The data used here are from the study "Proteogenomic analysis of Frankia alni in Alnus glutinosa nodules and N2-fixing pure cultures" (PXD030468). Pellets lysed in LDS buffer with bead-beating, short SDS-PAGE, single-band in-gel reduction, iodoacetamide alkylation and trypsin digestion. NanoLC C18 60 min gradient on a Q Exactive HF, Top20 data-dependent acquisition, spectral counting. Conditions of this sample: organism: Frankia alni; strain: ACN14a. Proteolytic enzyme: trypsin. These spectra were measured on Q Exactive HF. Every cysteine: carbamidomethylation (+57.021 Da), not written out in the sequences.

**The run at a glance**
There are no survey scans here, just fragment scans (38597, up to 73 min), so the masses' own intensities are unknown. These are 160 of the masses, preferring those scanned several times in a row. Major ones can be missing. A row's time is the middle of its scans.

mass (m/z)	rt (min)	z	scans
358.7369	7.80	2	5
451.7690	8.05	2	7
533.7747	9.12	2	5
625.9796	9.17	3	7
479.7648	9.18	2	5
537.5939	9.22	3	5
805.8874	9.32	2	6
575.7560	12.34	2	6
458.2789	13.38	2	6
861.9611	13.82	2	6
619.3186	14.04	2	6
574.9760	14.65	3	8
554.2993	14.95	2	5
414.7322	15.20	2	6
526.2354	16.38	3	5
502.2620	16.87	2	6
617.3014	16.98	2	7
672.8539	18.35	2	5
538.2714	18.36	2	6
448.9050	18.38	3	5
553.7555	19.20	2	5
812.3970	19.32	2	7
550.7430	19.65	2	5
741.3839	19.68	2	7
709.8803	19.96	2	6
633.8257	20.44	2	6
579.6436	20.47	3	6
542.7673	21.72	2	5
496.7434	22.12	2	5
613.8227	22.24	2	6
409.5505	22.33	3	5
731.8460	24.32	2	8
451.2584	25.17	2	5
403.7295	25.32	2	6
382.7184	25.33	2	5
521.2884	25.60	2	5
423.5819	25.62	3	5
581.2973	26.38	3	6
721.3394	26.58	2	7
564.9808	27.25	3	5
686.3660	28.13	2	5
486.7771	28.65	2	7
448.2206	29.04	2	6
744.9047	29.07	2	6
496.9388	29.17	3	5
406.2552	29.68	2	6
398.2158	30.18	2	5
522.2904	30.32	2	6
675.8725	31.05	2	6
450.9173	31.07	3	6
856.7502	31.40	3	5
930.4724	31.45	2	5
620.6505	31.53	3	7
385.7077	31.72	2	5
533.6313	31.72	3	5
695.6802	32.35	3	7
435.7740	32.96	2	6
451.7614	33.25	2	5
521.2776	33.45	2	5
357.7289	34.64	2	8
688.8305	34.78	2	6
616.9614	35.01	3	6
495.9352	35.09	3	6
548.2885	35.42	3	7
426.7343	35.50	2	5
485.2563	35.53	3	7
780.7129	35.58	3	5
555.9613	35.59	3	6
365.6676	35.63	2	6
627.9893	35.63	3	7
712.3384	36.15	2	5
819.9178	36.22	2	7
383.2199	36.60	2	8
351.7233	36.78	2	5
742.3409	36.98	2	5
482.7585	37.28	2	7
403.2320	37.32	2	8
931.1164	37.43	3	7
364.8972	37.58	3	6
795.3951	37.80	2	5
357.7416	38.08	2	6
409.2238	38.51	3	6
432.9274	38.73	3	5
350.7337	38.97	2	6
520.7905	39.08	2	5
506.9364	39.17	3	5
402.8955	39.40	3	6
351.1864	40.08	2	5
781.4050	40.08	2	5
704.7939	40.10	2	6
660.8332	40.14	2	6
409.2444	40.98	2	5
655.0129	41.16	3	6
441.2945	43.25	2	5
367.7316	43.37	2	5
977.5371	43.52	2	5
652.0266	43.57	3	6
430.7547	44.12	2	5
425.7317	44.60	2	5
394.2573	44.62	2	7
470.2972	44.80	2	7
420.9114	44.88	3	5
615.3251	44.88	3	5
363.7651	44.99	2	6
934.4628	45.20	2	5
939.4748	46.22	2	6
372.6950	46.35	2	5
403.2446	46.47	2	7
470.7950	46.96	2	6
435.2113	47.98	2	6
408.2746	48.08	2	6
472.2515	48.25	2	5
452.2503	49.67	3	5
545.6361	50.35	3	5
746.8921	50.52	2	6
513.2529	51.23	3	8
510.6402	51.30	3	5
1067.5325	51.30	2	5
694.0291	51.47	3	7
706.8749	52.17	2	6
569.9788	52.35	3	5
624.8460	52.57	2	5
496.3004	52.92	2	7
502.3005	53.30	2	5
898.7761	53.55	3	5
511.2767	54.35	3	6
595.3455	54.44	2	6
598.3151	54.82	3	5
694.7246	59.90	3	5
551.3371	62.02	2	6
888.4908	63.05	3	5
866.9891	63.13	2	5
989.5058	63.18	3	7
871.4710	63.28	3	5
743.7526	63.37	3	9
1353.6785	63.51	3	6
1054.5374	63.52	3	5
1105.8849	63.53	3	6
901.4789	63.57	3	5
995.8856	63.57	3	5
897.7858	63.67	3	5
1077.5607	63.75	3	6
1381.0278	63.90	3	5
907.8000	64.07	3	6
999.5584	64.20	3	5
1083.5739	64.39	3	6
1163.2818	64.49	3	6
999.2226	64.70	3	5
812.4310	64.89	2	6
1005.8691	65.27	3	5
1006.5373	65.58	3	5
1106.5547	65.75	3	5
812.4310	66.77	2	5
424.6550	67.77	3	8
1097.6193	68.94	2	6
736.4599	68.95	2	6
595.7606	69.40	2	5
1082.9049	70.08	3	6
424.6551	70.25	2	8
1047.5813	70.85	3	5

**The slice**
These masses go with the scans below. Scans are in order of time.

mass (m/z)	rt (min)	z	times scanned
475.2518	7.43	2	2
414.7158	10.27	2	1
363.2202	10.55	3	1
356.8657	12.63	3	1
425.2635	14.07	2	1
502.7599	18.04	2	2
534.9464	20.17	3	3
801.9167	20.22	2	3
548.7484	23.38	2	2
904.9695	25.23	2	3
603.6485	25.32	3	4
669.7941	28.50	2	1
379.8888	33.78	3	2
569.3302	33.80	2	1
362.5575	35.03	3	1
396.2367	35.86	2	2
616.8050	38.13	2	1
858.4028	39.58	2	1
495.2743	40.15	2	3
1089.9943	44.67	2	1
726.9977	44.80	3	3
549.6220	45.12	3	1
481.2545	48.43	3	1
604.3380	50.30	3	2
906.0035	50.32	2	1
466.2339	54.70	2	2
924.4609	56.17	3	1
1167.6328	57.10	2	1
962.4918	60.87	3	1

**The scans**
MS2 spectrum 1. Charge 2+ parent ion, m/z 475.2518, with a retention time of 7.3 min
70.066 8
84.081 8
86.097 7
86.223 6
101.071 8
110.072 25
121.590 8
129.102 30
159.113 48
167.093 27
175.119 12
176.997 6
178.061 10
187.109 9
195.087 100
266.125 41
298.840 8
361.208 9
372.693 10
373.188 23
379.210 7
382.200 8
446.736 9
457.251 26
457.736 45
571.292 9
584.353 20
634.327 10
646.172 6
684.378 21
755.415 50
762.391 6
What it could be:
1) GHALNPGQR - near certain
Marked peaks: 70.066 -> P immonium, 86.097 -> L/I immonium, 101.071 -> Q immonium, 110.072 -> H immonium, 167.093 -> a2, 175.119 -> y1, 195.087 -> b2, 266.125 -> b3, 379.210 -> b4, 446.736 -> y8++, 457.251 -> y4, 571.292 -> y5, 684.378 -> y6, 755.415 -> y7

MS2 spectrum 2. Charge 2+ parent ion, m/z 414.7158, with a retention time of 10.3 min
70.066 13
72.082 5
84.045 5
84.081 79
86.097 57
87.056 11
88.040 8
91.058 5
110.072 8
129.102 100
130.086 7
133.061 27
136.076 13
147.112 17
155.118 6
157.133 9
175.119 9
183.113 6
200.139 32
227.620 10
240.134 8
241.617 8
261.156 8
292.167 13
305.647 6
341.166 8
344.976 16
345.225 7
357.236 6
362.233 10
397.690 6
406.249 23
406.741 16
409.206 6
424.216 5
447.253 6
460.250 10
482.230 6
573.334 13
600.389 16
What it could be: no reliable match

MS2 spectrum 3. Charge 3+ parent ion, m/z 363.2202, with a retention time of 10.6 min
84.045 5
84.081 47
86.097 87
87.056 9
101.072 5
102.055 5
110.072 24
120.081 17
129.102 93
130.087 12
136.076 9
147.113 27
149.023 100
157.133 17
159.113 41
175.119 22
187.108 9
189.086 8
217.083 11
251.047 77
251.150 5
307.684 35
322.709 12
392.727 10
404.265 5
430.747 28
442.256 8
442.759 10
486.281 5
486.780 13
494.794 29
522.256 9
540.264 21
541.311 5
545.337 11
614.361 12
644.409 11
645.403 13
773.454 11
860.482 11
What it could be:
1) VKSEVEKLR - near certain
Marked peaks: 84.045 -> E-H2O immonium, 84.081 -> K-NH3 immonium, 86.097 -> L/I immonium, 102.055 -> E immonium, 175.119 -> y1, 322.709 -> y5++, 430.747 -> y7++, 486.281 -> y8-NH3++, 494.794 -> y8++, 545.337 -> y4, 644.409 -> y5, 773.454 -> y6, 860.482 -> y7

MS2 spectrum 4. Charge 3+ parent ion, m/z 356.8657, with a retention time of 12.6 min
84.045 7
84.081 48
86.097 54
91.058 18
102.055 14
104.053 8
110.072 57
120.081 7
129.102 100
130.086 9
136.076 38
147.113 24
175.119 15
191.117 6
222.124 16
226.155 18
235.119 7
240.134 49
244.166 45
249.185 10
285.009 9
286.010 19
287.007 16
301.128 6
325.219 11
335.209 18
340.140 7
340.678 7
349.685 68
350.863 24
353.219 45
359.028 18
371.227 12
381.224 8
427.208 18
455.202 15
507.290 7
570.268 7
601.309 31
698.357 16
What it could be:
1) EKLPGYHPK - near certain
Marked peaks: 84.045 -> E-H2O immonium, 84.081 -> K-NH3 immonium, 86.097 -> L/I immonium, 102.055 -> a1, 110.072 -> H immonium, 129.102 -> y1-H2O, 130.086 -> y1-NH3, 136.076 -> Y immonium, 147.113 -> y1, 191.117 -> y3++, 226.155 -> y2-H2O, 235.119 -> internal HP, 240.134 -> b2-H2O, 244.166 -> y2, 301.128 -> internal YH, 349.685 -> y6++, 350.863 -> parent-H2O+++, 353.219 -> b3-H2O, 371.227 -> b3, 381.224 -> y3, 455.202 -> internal PGYH, 507.290 -> b5-H2O, 601.309 -> y5, 698.357 -> y6

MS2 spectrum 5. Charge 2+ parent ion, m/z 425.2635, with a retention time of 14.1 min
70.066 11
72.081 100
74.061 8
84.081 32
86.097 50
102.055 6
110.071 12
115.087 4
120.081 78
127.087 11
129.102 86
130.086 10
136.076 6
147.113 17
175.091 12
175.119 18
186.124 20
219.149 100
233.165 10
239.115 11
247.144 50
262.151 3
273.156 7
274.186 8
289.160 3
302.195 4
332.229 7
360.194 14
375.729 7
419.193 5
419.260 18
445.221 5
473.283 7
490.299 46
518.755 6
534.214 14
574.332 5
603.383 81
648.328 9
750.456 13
What it could be:
1) VFLASGKK - very likely
Marked peaks: 72.081 -> V immonium, 84.081 -> K-NH3 immonium, 86.097 -> L/I immonium, 120.081 -> F immonium, 129.102 -> y1-H2O, 130.086 -> y1-NH3, 147.113 -> y1, 186.124 -> internal GK, 219.149 -> a2, 247.144 -> b2, 273.156 -> internal SGK, 302.195 -> y6++, 332.229 -> y3, 375.729 -> y7++, 419.260 -> y4, 490.299 -> y5, 603.383 -> y6, 750.456 -> y7

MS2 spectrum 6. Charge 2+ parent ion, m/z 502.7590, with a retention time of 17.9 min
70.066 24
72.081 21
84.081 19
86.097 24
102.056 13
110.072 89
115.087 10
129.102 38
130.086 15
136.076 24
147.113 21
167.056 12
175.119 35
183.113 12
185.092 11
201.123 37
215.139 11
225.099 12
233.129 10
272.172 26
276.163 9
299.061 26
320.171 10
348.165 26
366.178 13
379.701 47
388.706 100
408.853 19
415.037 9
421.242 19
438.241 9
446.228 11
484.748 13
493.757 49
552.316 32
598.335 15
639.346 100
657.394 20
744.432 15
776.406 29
What it could be:
1) EVHSYLTR - very likely
Marked peaks: 72.081 -> V immonium, 86.097 -> L/I immonium, 102.056 -> a1, 110.072 -> H immonium, 136.076 -> Y immonium, 175.119 -> y1, 201.123 -> a2, 215.139 -> internal LT, 225.099 -> internal HS, 276.163 -> y2, 348.165 -> b3-H2O, 366.178 -> b3, 379.701 -> y6-H2O++, 388.706 -> y6++, 438.241 -> y7++, 493.757 -> parent-H2O++, 552.316 -> y4, 639.346 -> y5, 776.406 -> y6

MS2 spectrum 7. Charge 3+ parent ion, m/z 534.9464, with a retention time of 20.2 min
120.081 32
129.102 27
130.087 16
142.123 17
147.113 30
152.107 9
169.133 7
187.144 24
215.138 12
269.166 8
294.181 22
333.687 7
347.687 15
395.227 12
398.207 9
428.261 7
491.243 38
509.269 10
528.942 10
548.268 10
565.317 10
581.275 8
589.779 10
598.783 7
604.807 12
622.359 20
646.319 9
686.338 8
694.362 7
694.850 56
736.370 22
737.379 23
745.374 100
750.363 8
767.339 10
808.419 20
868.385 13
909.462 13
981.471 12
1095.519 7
What it could be:
1) LTGRHETADINTFK - near certain
Marked peaks: 120.081 -> F immonium, 129.102 -> y1-H2O, 130.087 -> y1-NH3, 147.113 -> y1, 187.144 -> a2, 215.138 -> b2, 294.181 -> y2, 347.687 -> b6++, 395.227 -> y3, 398.207 -> b7++, 428.261 -> b4, 491.243 -> b9++, 509.269 -> y4, 528.942 -> parent-H2O+++, 565.317 -> b5, 604.807 -> b11++, 622.359 -> y5, 646.319 -> b12-H2O++, 686.338 -> y12-NH3++, 694.362 -> b6, 694.850 -> y12++, 736.370 -> y13-H2O++, 737.379 -> y6, 745.374 -> y13++, 808.419 -> y7, 909.462 -> y8, 981.471 -> b9

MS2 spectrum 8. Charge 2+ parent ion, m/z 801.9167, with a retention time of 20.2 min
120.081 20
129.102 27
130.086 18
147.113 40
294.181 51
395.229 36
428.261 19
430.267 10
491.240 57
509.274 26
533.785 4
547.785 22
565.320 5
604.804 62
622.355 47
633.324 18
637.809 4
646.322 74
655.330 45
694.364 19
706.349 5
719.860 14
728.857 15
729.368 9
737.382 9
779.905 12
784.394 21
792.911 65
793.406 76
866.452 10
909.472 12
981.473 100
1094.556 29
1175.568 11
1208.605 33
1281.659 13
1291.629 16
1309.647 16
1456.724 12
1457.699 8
The same neutral mass as scan 7, in a different charge state and at about the same time. The peaks in common include scan 7's b11++, y1, y2, y3, y4, y5, y6 and y8.
What it could be:
1) LTGRHETADINTFK - near certain
Marked peaks: 120.081 -> F immonium, 129.102 -> y1-H2O, 130.086 -> y1-NH3, 147.113 -> y1, 294.181 -> y2, 395.229 -> y3, 428.261 -> b4, 491.240 -> b9++, 509.274 -> y4, 547.785 -> b10++, 565.320 -> b5, 604.804 -> b11++, 622.355 -> y5, 646.322 -> b12-H2O++, 655.330 -> b12++, 694.364 -> b6, 719.860 -> b13-H2O++, 728.857 -> b13++, 737.382 -> y6, 792.911 -> parent-H2O++, 793.406 -> parent-NH3++, 866.452 -> b8, 909.472 -> y8, 981.473 -> b9, 1094.556 -> b10, 1175.568 -> y10, 1208.605 -> b11, 1281.659 -> a12, 1291.629 -> b12-H2O, 1309.647 -> b12, 1456.724 -> b13

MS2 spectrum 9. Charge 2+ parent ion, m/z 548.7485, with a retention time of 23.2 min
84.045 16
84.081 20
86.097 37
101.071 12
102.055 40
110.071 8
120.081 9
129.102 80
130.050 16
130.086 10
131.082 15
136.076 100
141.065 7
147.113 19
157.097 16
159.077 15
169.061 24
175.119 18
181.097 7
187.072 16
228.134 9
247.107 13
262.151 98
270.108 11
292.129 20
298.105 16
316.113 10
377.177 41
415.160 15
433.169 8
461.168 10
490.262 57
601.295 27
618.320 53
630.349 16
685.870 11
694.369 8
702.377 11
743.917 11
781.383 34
What it could be: no peptide assigned

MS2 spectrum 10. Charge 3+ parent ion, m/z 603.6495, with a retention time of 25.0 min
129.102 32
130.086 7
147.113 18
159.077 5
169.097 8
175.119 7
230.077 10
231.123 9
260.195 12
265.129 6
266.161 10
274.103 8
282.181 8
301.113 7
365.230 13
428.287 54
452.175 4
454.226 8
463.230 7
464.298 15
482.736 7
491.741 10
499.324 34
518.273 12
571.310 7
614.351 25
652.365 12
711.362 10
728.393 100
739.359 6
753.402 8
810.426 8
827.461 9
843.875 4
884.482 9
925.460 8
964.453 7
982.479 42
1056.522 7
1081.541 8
What it could be:
1) KHVVGMTGDGVNDAPALK - near certain
Marked peaks: 129.102 -> y1-H2O, 130.086 -> y1-NH3, 147.113 -> y1, 159.077 -> internal TG, 169.097 -> internal AP, 230.077 -> internal ND, 260.195 -> y2, 266.161 -> b2, 274.103 -> internal TGD, 282.181 -> internal PAL, 301.113 -> internal NDA, 365.230 -> b3, 428.287 -> y4, 454.226 -> b9-H2O++, 463.230 -> b9++, 464.298 -> b4, 482.736 -> b10-H2O++, 491.741 -> b10++, 499.324 -> y5, 614.351 -> y6, 652.365 -> b6, 711.362 -> y7-NH3, 728.393 -> y7, 753.402 -> b7, 810.426 -> b8, 827.461 -> y8, 884.482 -> y9, 925.460 -> b9, 964.453 -> b10-H2O, 982.479 -> b10, 1056.522 -> y11, 1081.541 -> b11

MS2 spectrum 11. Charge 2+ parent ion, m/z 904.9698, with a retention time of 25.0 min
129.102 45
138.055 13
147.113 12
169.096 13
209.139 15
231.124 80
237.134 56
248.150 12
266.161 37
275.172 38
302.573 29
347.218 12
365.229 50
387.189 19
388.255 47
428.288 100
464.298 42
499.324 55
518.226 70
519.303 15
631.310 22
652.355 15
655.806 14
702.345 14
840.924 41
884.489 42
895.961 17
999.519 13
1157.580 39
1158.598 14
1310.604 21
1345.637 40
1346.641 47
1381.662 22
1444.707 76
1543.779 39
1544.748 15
The same neutral mass as scan 10, at another charge and at about the same time. The peaks in common include scan 10's b2, b3, b4, b6, y1, y4, y5 and y9.
What it could be:
1) KHVVGMTGDGVNDAPALK - near certain
Marked peaks: 129.102 -> y1-H2O, 147.113 -> y1, 169.096 -> internal AP, 209.139 -> internal HV-CO, 237.134 -> internal HV, 248.150 -> b2-H2O, 266.161 -> b2, 347.218 -> b3-H2O, 365.229 -> b3, 428.288 -> y4, 464.298 -> b4, 499.324 -> y5, 652.355 -> b6, 655.806 -> b13++, 840.924 -> y17++, 884.489 -> y9, 895.961 -> parent-H2O++, 999.519 -> y10, 1157.580 -> y12, 1310.604 -> b13, 1345.637 -> y14, 1346.641 -> y14 13C, 1381.662 -> b14, 1444.707 -> y15, 1543.779 -> y16

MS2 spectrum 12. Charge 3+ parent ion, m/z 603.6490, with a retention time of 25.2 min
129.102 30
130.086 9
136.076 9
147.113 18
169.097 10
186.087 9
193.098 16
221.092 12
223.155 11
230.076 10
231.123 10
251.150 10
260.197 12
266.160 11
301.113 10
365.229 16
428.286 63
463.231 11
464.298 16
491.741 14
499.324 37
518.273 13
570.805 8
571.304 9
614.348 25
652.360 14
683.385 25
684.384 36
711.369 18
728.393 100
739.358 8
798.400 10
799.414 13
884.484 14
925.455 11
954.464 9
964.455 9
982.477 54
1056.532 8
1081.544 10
Same neutral mass as scan 11, in a different charge state and at about the same time. Recurring here: that scan's b2, b3, b4, b6, y1, y4, y5 and y9.
What it could be:
1) KHVVGMTGDGVNDAPALK - near certain
Marked peaks: 129.102 -> y1-H2O, 130.086 -> y1-NH3, 147.113 -> y1, 169.097 -> internal AP, 230.076 -> internal ND, 260.197 -> y2, 266.160 -> b2, 301.113 -> internal NDA, 365.229 -> b3, 428.286 -> y4, 463.231 -> b9++, 464.298 -> b4, 491.741 -> b10++, 499.324 -> y5, 614.348 -> y6, 652.360 -> b6, 711.369 -> y7-NH3, 728.393 -> y7, 884.484 -> y9, 925.455 -> b9, 982.477 -> b10, 1056.532 -> y11, 1081.544 -> b11

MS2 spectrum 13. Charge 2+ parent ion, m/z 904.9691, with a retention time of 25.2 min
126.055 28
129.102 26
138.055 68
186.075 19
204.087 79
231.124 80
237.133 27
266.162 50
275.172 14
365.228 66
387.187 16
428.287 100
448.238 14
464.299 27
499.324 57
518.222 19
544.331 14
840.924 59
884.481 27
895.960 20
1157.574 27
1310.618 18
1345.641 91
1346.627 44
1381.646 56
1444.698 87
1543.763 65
Same precursor as scan 11 and at about the same time. The peaks in common include scan 11's y4, y5, y9, y12, y14, y15, y16 and y17++.
What it could be:
1) KHVVGMTGDGVNDAPALK - very likely
Marked peaks: 129.102 -> y1-H2O, 237.133 -> internal HV, 266.162 -> b2, 365.228 -> b3, 428.287 -> y4, 464.299 -> b4, 499.324 -> y5, 840.924 -> y17++, 884.481 -> y9, 895.960 -> parent-H2O++, 1157.574 -> y12, 1310.618 -> b13, 1345.641 -> y14, 1381.646 -> b14, 1444.698 -> y15, 1543.763 -> y16

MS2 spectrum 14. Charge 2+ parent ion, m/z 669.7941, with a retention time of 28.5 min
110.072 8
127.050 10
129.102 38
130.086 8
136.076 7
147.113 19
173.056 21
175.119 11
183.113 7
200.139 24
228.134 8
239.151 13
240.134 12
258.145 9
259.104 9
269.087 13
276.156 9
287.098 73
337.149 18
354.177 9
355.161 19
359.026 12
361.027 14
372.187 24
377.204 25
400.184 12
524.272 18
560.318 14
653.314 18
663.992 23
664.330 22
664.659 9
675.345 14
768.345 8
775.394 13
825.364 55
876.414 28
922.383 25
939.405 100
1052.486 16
What it could be: no peptide assigned

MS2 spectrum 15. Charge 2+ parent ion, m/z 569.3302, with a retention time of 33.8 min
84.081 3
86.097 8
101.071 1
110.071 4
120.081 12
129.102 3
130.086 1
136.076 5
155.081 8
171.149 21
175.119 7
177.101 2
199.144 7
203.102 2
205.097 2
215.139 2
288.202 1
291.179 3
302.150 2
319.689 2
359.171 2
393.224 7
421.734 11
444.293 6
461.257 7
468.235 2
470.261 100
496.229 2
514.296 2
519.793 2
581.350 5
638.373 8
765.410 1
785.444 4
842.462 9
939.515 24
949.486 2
What it could be:
1) VVPGFGHGVLR - near certain
Marked peaks: 86.097 -> L/I immonium, 110.071 -> H immonium, 120.081 -> F immonium, 155.081 -> internal PG, 171.149 -> a2, 175.119 -> y1, 177.101 -> internal GF-CO, 199.144 -> b2, 205.097 -> internal GF, 288.202 -> y2, 291.179 -> y5++, 302.150 -> internal PGF, 319.689 -> y6++, 359.171 -> internal PGFG, 393.224 -> y7++, 421.734 -> y8++, 444.293 -> y4, 470.261 -> y9++, 496.229 -> internal PGFGH, 519.793 -> y10++, 581.350 -> y5, 638.373 -> y6, 785.444 -> y7, 842.462 -> y8, 939.515 -> y9

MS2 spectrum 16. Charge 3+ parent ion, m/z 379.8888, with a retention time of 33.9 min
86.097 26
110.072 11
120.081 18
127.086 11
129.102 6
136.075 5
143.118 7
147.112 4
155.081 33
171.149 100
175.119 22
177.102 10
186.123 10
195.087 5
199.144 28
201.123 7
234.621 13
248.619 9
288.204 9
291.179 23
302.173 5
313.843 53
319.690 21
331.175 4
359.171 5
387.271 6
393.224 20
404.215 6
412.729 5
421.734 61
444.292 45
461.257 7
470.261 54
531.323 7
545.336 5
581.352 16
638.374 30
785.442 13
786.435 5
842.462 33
Same neutral mass as scan 15, at another charge and at about the same time. Recurring here: that scan's y5++, y6, y6++, y7, y7++, y8, y8++ and y9++.
What it could be:
1) VVPGFGHGVLR - near certain
Marked peaks: 86.097 -> L/I immonium, 110.072 -> H immonium, 120.081 -> F immonium, 127.086 -> internal PG-CO, 155.081 -> internal PG, 171.149 -> a2, 175.119 -> y1, 195.087 -> internal GH, 199.144 -> b2, 288.204 -> y2, 291.179 -> y5++, 313.843 -> y9+++, 319.690 -> y6++, 359.171 -> internal PGFG, 387.271 -> y3, 393.224 -> y7++, 421.734 -> y8++, 444.292 -> y4, 470.261 -> y9++, 581.352 -> y5, 638.374 -> y6, 785.442 -> y7, 842.462 -> y8

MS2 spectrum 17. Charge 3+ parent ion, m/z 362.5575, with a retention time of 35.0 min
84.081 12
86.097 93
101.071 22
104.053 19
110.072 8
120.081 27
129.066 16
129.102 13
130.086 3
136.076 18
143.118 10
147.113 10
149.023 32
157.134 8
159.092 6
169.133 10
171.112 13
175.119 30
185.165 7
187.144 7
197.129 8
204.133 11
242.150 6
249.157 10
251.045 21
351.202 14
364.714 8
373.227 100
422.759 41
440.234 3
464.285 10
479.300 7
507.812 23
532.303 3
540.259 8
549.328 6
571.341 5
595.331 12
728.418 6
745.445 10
What it could be:
1) AGIVPVAFRR - very likely
Marked peaks: 86.097 -> L/I immonium, 101.071 -> a2, 120.081 -> F immonium, 129.066 -> b2, 143.118 -> internal GI-CO, 169.133 -> internal VP-CO, 171.112 -> internal GI, 175.119 -> y1, 197.129 -> internal VP, 242.150 -> b3, 364.714 -> y6-NH3++, 373.227 -> y6++, 422.759 -> y7++, 479.300 -> y8++, 507.812 -> y9++, 532.303 -> y4-NH3, 549.328 -> y4, 728.418 -> y6-NH3, 745.445 -> y6

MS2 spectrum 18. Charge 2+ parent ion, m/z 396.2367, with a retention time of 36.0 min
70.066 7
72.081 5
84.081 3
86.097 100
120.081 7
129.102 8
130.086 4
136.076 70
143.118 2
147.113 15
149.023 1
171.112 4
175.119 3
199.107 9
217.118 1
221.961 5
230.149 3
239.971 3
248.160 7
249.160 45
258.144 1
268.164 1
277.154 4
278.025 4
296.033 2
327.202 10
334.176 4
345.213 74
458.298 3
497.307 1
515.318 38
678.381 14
What it could be: no confident match

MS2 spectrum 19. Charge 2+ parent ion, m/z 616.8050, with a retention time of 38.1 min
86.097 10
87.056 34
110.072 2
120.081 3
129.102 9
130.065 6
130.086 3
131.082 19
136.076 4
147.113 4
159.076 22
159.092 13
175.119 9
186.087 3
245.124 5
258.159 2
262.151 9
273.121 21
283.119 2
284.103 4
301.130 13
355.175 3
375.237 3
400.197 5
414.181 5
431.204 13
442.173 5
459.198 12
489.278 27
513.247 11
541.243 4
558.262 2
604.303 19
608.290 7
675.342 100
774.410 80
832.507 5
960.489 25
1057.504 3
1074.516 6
What it could be: not identified

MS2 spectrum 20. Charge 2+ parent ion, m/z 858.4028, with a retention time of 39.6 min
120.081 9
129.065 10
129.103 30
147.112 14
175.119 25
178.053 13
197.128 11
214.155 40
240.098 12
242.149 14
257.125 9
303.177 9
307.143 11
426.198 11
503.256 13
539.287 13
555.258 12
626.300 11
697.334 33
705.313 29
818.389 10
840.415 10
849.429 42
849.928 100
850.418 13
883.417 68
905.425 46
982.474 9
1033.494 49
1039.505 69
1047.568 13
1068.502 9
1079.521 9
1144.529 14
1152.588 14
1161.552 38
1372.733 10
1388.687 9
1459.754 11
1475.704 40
What it could be:
1) GMEGSTLGVWAAHGEGR as its M+1 isotope - near certain
Marked peaks: 175.119 -> y1, 555.258 -> y5, 626.300 -> y6, 697.334 -> y7, 883.417 -> y8, 982.474 -> y9, 1039.505 -> y10, 1152.588 -> y11

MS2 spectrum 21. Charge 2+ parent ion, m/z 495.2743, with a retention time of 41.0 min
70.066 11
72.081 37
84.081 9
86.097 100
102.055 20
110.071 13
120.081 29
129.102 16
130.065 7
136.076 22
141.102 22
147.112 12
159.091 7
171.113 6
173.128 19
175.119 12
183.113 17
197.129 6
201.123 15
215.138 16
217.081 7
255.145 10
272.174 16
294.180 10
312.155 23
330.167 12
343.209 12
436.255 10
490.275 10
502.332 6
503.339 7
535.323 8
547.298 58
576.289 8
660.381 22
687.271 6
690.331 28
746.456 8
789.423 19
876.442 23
What it could be:
1) LSELGFAPR - near certain
Marked peaks: 70.066 -> P immonium, 86.097 -> L/I immonium, 102.055 -> E immonium, 120.081 -> F immonium, 171.113 -> internal LG, 173.128 -> a2, 175.119 -> y1, 183.113 -> b2-H2O, 201.123 -> b2, 217.081 -> internal SE, 255.145 -> y2-NH3, 272.174 -> y2, 312.155 -> b3-H2O, 330.167 -> b3, 343.209 -> y3, 490.275 -> y4, 547.298 -> y5, 660.381 -> y6, 789.423 -> y7

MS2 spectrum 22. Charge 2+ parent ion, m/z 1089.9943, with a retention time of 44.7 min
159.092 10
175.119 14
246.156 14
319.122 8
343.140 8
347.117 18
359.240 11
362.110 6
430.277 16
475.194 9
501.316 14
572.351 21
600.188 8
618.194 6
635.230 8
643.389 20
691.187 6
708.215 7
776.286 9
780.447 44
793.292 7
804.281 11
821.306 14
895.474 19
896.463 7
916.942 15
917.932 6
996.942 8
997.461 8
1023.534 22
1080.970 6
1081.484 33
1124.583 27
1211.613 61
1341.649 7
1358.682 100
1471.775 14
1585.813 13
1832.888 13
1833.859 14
What it could be:
1) WCSCNIFSTQDHAAAAIAR - near certain
Marked peaks: 159.092 -> W immonium, 175.119 -> y1, 246.156 -> y2, 319.122 -> a2, 347.117 -> b2, 359.240 -> y3, 362.110 -> internal SCN, 430.277 -> y4, 475.194 -> internal SCNI, 501.316 -> y5, 572.351 -> y6, 643.389 -> y7, 780.447 -> y8, 804.281 -> b6-NH3, 821.306 -> b6, 895.474 -> y9, 916.942 -> y17++, 1023.534 -> y10, 1081.484 -> parent-NH3++, 1124.583 -> y11, 1211.613 -> y12, 1341.649 -> y13-NH3, 1358.682 -> y13, 1471.775 -> y14, 1585.813 -> y15

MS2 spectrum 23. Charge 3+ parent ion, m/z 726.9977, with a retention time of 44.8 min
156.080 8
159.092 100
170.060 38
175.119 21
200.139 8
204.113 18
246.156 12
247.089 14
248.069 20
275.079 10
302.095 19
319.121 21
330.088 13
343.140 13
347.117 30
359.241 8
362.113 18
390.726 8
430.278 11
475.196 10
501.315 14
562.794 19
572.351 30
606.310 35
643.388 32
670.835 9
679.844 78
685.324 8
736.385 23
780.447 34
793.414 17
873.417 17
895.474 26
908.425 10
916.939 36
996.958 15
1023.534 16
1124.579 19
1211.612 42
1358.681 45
Same neutral mass as scan 22, in a different charge state and at about the same time. Shared peaks include scan 22's y7, y8, y9, y10, y11, y12, y13 and y17++.
What it could be:
1) WCSCNIFSTQDHAAAAIAR - near certain
Marked peaks: 159.092 -> W immonium, 175.119 -> y1, 246.156 -> y2, 248.069 -> internal CS, 275.079 -> internal CN, 319.121 -> a2, 347.117 -> b2, 359.241 -> y3, 362.113 -> internal SCN, 390.726 -> y8++, 430.278 -> y4, 475.196 -> internal SCNI, 501.315 -> y5, 562.794 -> y11++, 572.351 -> y6, 606.310 -> y12++, 643.388 -> y7, 670.835 -> y13-H2O++, 679.844 -> y13++, 736.385 -> y14++, 780.447 -> y8, 793.414 -> y15++, 873.417 -> y16++, 895.474 -> y9, 908.425 -> y17-NH3++, 916.939 -> y17++, 996.958 -> y18++, 1023.534 -> y10, 1124.579 -> y11, 1211.612 -> y12, 1358.681 -> y13

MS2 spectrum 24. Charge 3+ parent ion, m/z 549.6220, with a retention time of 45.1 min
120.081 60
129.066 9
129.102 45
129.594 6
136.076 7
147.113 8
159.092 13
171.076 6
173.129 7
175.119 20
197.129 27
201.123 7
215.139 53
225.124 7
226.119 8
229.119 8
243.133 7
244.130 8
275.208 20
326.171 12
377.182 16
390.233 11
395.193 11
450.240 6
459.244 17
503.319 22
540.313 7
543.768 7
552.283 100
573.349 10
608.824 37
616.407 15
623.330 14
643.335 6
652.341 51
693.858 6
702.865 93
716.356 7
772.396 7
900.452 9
What it could be:
1) EITSIWQTDELRR - likely
2) EITSLWQTDELRR - long shot
These differ only by I and L, which have the same mass.
Marked peaks (best match): 159.092 -> W immonium, 173.129 -> internal SI-CO, 175.119 -> y1, 201.123 -> internal SI, 215.139 -> a2, 225.124 -> b2-H2O, 243.133 -> b2, 326.171 -> b3-H2O, 450.240 -> y7-H2O++, 459.244 -> y7++, 543.768 -> y8-NH3++, 552.283 -> y8++, 573.349 -> y4, 608.824 -> y9++, 643.335 -> y10-H2O++, 652.341 -> y10++, 693.858 -> y11-H2O++, 702.865 -> y11++, 772.396 -> y6-NH3, 900.452 -> y7-NH3

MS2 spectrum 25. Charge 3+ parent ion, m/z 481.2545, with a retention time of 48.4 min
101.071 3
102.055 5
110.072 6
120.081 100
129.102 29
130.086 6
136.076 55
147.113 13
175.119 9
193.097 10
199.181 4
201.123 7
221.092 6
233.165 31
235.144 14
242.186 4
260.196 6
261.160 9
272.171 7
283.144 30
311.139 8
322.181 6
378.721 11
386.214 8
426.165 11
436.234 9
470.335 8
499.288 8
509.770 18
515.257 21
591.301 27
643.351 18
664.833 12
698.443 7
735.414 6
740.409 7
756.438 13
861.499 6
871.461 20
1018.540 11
What it could be:
1) LFYFDLKENPR - near certain
Marked peaks: 102.055 -> E immonium, 120.081 -> F immonium, 136.076 -> Y immonium, 175.119 -> y1, 233.165 -> a2, 242.186 -> internal LK, 261.160 -> b2, 272.171 -> y2, 283.144 -> internal FY-CO, 311.139 -> internal FY, 322.181 -> y5++, 378.721 -> y6++, 386.214 -> y3, 426.165 -> internal YFD, 436.234 -> y7++, 509.770 -> y8++, 515.257 -> y4, 591.301 -> y9++, 643.351 -> y5, 664.833 -> y10++, 756.438 -> y6, 871.461 -> y7, 1018.540 -> y8

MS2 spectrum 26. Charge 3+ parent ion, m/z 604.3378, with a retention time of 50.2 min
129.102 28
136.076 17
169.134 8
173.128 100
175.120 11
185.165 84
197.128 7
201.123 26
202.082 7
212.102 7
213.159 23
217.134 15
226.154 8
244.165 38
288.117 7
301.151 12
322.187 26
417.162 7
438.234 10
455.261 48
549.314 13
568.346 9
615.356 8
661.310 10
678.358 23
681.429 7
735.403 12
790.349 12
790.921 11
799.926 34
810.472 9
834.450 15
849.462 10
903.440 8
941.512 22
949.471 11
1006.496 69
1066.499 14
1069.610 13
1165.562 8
What it could be:
1) LVEAEALKM(ox)EIIPNPK - near certain
Marked peaks: 129.102 -> y1-H2O, 185.165 -> a2, 213.159 -> b2, 226.154 -> y2-H2O, 244.165 -> y2, 438.234 -> y4-NH3, 455.261 -> y4, 568.346 -> y5, 681.429 -> y6, 735.403 -> y13++, 790.921 -> y14-H2O++, 799.926 -> y14++, 810.472 -> y7, 849.462 -> y15++

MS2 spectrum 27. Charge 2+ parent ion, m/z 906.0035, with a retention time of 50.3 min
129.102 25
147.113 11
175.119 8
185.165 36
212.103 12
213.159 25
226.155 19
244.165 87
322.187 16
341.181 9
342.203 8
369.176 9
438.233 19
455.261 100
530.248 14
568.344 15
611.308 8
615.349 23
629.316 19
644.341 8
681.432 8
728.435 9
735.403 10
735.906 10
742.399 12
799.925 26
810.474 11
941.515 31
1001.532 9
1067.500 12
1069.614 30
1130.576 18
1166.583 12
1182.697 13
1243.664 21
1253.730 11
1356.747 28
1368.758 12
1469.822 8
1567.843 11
The same neutral mass as scan 26, at another charge and at about the same time. Recurring here: scan 26's b2, y2, y4, y5, y6, y7, y13++ and y14++.
What it could be:
1) LVEAEALKM(ox)EIIPNPK - near certain
Marked peaks: 129.102 -> y1-H2O, 147.113 -> y1, 185.165 -> a2, 212.103 -> internal PN, 213.159 -> b2, 226.155 -> y2-H2O, 244.165 -> y2, 341.181 -> y3-NH3, 342.203 -> b3, 438.233 -> y4-NH3, 455.261 -> y4, 568.344 -> y5, 681.432 -> y6, 735.403 -> y13++, 735.906 -> y13++ 13C, 799.925 -> y14++, 810.474 -> y7, 1001.532 -> b9, 1130.576 -> b10, 1243.664 -> b11, 1356.747 -> b12, 1567.843 -> b14

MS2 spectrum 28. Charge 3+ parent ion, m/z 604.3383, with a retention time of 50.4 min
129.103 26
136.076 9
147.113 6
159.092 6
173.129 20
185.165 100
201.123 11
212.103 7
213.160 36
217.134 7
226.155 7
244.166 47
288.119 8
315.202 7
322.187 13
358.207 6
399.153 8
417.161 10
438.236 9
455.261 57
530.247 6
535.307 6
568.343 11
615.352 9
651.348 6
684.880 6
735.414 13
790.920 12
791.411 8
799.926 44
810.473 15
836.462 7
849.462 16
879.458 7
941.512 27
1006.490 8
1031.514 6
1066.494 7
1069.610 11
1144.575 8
The same neutral mass as scan 27, in a different charge state and at about the same time. Recurring here: scan 27's b2, y1, y2, y4, y5, y7 and y14++.
What it could be:
1) LVEAEALKM(ox)EIIPNPK - near certain
Marked peaks: 129.103 -> y1-H2O, 147.113 -> y1, 185.165 -> a2, 212.103 -> internal PN, 213.160 -> b2, 226.155 -> y2-H2O, 244.166 -> y2, 358.207 -> y3, 438.236 -> y4-NH3, 455.261 -> y4, 568.343 -> y5, 790.920 -> y14-H2O++, 791.411 -> y14-NH3++, 799.926 -> y14++, 810.473 -> y7, 849.462 -> y15++

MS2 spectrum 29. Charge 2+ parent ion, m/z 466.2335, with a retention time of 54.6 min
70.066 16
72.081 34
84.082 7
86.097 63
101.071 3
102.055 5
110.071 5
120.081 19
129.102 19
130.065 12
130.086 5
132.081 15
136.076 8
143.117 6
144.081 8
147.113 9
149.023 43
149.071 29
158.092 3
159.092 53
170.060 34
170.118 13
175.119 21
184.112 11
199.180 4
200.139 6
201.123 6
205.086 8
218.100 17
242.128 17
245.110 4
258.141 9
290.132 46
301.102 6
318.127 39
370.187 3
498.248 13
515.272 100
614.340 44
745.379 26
What it could be:
1) WMVPGWR - likely
Marked peaks: 70.066 -> P immonium, 72.081 -> V immonium, 158.092 -> y1-NH3, 159.092 -> W immonium, 175.119 -> y1, 258.141 -> y4++, 290.132 -> a2, 318.127 -> b2, 498.248 -> y4-NH3, 515.272 -> y4, 614.340 -> y5, 745.379 -> y6

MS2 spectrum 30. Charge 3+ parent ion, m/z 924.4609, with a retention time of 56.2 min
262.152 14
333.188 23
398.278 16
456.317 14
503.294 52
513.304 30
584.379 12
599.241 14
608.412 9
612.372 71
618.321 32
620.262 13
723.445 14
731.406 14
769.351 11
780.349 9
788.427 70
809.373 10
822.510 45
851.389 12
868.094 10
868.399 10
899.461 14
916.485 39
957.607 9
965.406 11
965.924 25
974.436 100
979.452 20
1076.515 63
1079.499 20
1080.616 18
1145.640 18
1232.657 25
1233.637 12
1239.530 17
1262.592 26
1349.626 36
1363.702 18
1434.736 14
What it could be:
1) VDKGLVPLPGSNNESWCQGLDGLASR as its M+2 isotope - near certain
Marked peaks: 262.152 -> y2, 333.188 -> y3, 398.278 -> internal KGLV, 503.294 -> y5, 513.304 -> b5, 584.379 -> a6, 599.241 -> internal PGSNNE, 612.372 -> b6, 618.321 -> y6, 731.406 -> y7, 788.427 -> y8, 822.510 -> b8, 899.461 -> y9-NH3, 916.485 -> y9, 965.924 -> y18-NH3++, 974.436 -> y18++, 1076.515 -> y10, 1079.499 -> y20++, 1262.592 -> y11, 1349.626 -> y12

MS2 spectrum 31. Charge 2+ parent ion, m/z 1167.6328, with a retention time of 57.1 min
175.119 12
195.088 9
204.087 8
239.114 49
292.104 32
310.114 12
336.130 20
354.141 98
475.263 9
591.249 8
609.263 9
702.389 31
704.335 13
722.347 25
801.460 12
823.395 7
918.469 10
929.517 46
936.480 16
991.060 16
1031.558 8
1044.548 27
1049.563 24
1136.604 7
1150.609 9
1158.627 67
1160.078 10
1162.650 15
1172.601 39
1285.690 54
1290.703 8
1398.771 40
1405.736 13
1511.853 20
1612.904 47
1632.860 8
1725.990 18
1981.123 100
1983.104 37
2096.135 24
What it could be:
1) HTDPGTITLLLQDQVGGLQATR - very likely
Marked peaks: 175.119 -> y1, 239.114 -> b2, 336.130 -> b3-H2O, 354.141 -> b3, 475.263 -> y4, 591.249 -> b6-H2O, 609.263 -> b6, 702.389 -> y7, 704.335 -> b7-H2O, 722.347 -> b7, 801.460 -> y8, 823.395 -> b8, 918.469 -> b9-H2O, 929.517 -> y9, 936.480 -> b9, 991.060 -> y19++, 1031.558 -> b10-H2O, 1044.548 -> y10, 1049.563 -> b10, 1158.627 -> parent-H2O++, 1162.650 -> b11, 1172.601 -> y11, 1285.690 -> y12, 1290.703 -> b12, 1398.771 -> y13, 1405.736 -> b13, 1511.853 -> y14, 1612.904 -> y15, 1632.860 -> b15, 1725.990 -> y16, 1981.123 -> y19, 2096.135 -> y20

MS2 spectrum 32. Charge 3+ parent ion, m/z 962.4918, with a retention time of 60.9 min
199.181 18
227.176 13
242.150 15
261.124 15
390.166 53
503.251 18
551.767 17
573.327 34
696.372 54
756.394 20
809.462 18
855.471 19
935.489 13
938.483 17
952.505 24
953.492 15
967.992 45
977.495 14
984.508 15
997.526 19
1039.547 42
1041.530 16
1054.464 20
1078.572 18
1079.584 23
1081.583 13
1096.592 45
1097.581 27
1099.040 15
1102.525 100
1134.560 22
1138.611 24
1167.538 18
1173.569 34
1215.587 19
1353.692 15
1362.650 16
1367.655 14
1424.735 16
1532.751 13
What it could be:
1) GLRGDAGIVECSFVASQVTELPFFASK - very likely
Marked peaks: 242.150 -> internal AGI, 696.372 -> y6, 809.462 -> y7, 938.483 -> y8, 1039.547 -> y9, 1138.611 -> y10, 1215.587 -> b12, 1353.692 -> y12, 1362.650 -> b13, 1424.735 -> y13, 1532.751 -> b15

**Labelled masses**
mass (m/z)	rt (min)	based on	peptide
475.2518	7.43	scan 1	GHALNPGQR
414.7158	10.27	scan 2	unassigned
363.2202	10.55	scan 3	VKSEVEKLR
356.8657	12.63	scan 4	EKLPGYHPK
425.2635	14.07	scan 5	VFLASGKK
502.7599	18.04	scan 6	EVHSYLTR
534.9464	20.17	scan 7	LTGRHETADINTFK
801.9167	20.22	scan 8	LTGRHETADINTFK
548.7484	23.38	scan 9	unassigned
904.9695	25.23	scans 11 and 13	KHVVGMTGDGVNDAPALK
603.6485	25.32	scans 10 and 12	KHVVGMTGDGVNDAPALK
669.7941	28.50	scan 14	unassigned
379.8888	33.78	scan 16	VVPGFGHGVLR
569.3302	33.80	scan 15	VVPGFGHGVLR
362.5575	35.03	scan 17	AGIVPVAFRR
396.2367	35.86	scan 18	unassigned
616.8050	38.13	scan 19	unassigned
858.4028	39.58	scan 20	GMEGSTLGVWAAHGEGR as its M+1 isotope
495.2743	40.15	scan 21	LSELGFAPR
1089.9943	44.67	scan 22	WCSCNIFSTQDHAAAAIAR
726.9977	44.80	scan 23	WCSCNIFSTQDHAAAAIAR
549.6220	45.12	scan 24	EITSIWQTDELRR (I or L uncertain)
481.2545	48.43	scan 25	LFYFDLKENPR
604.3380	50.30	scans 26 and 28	LVEAEALKM(ox)EIIPNPK
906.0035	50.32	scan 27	LVEAEALKM(ox)EIIPNPK
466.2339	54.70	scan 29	WMVPGWR (uncertain)
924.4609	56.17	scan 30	VDKGLVPLPGSNNESWCQGLDGLASR as its M+2 isotope
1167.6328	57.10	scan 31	HTDPGTITLLLQDQVGGLQATR
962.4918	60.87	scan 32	GLRGDAGIVECSFVASQVTELPFFASK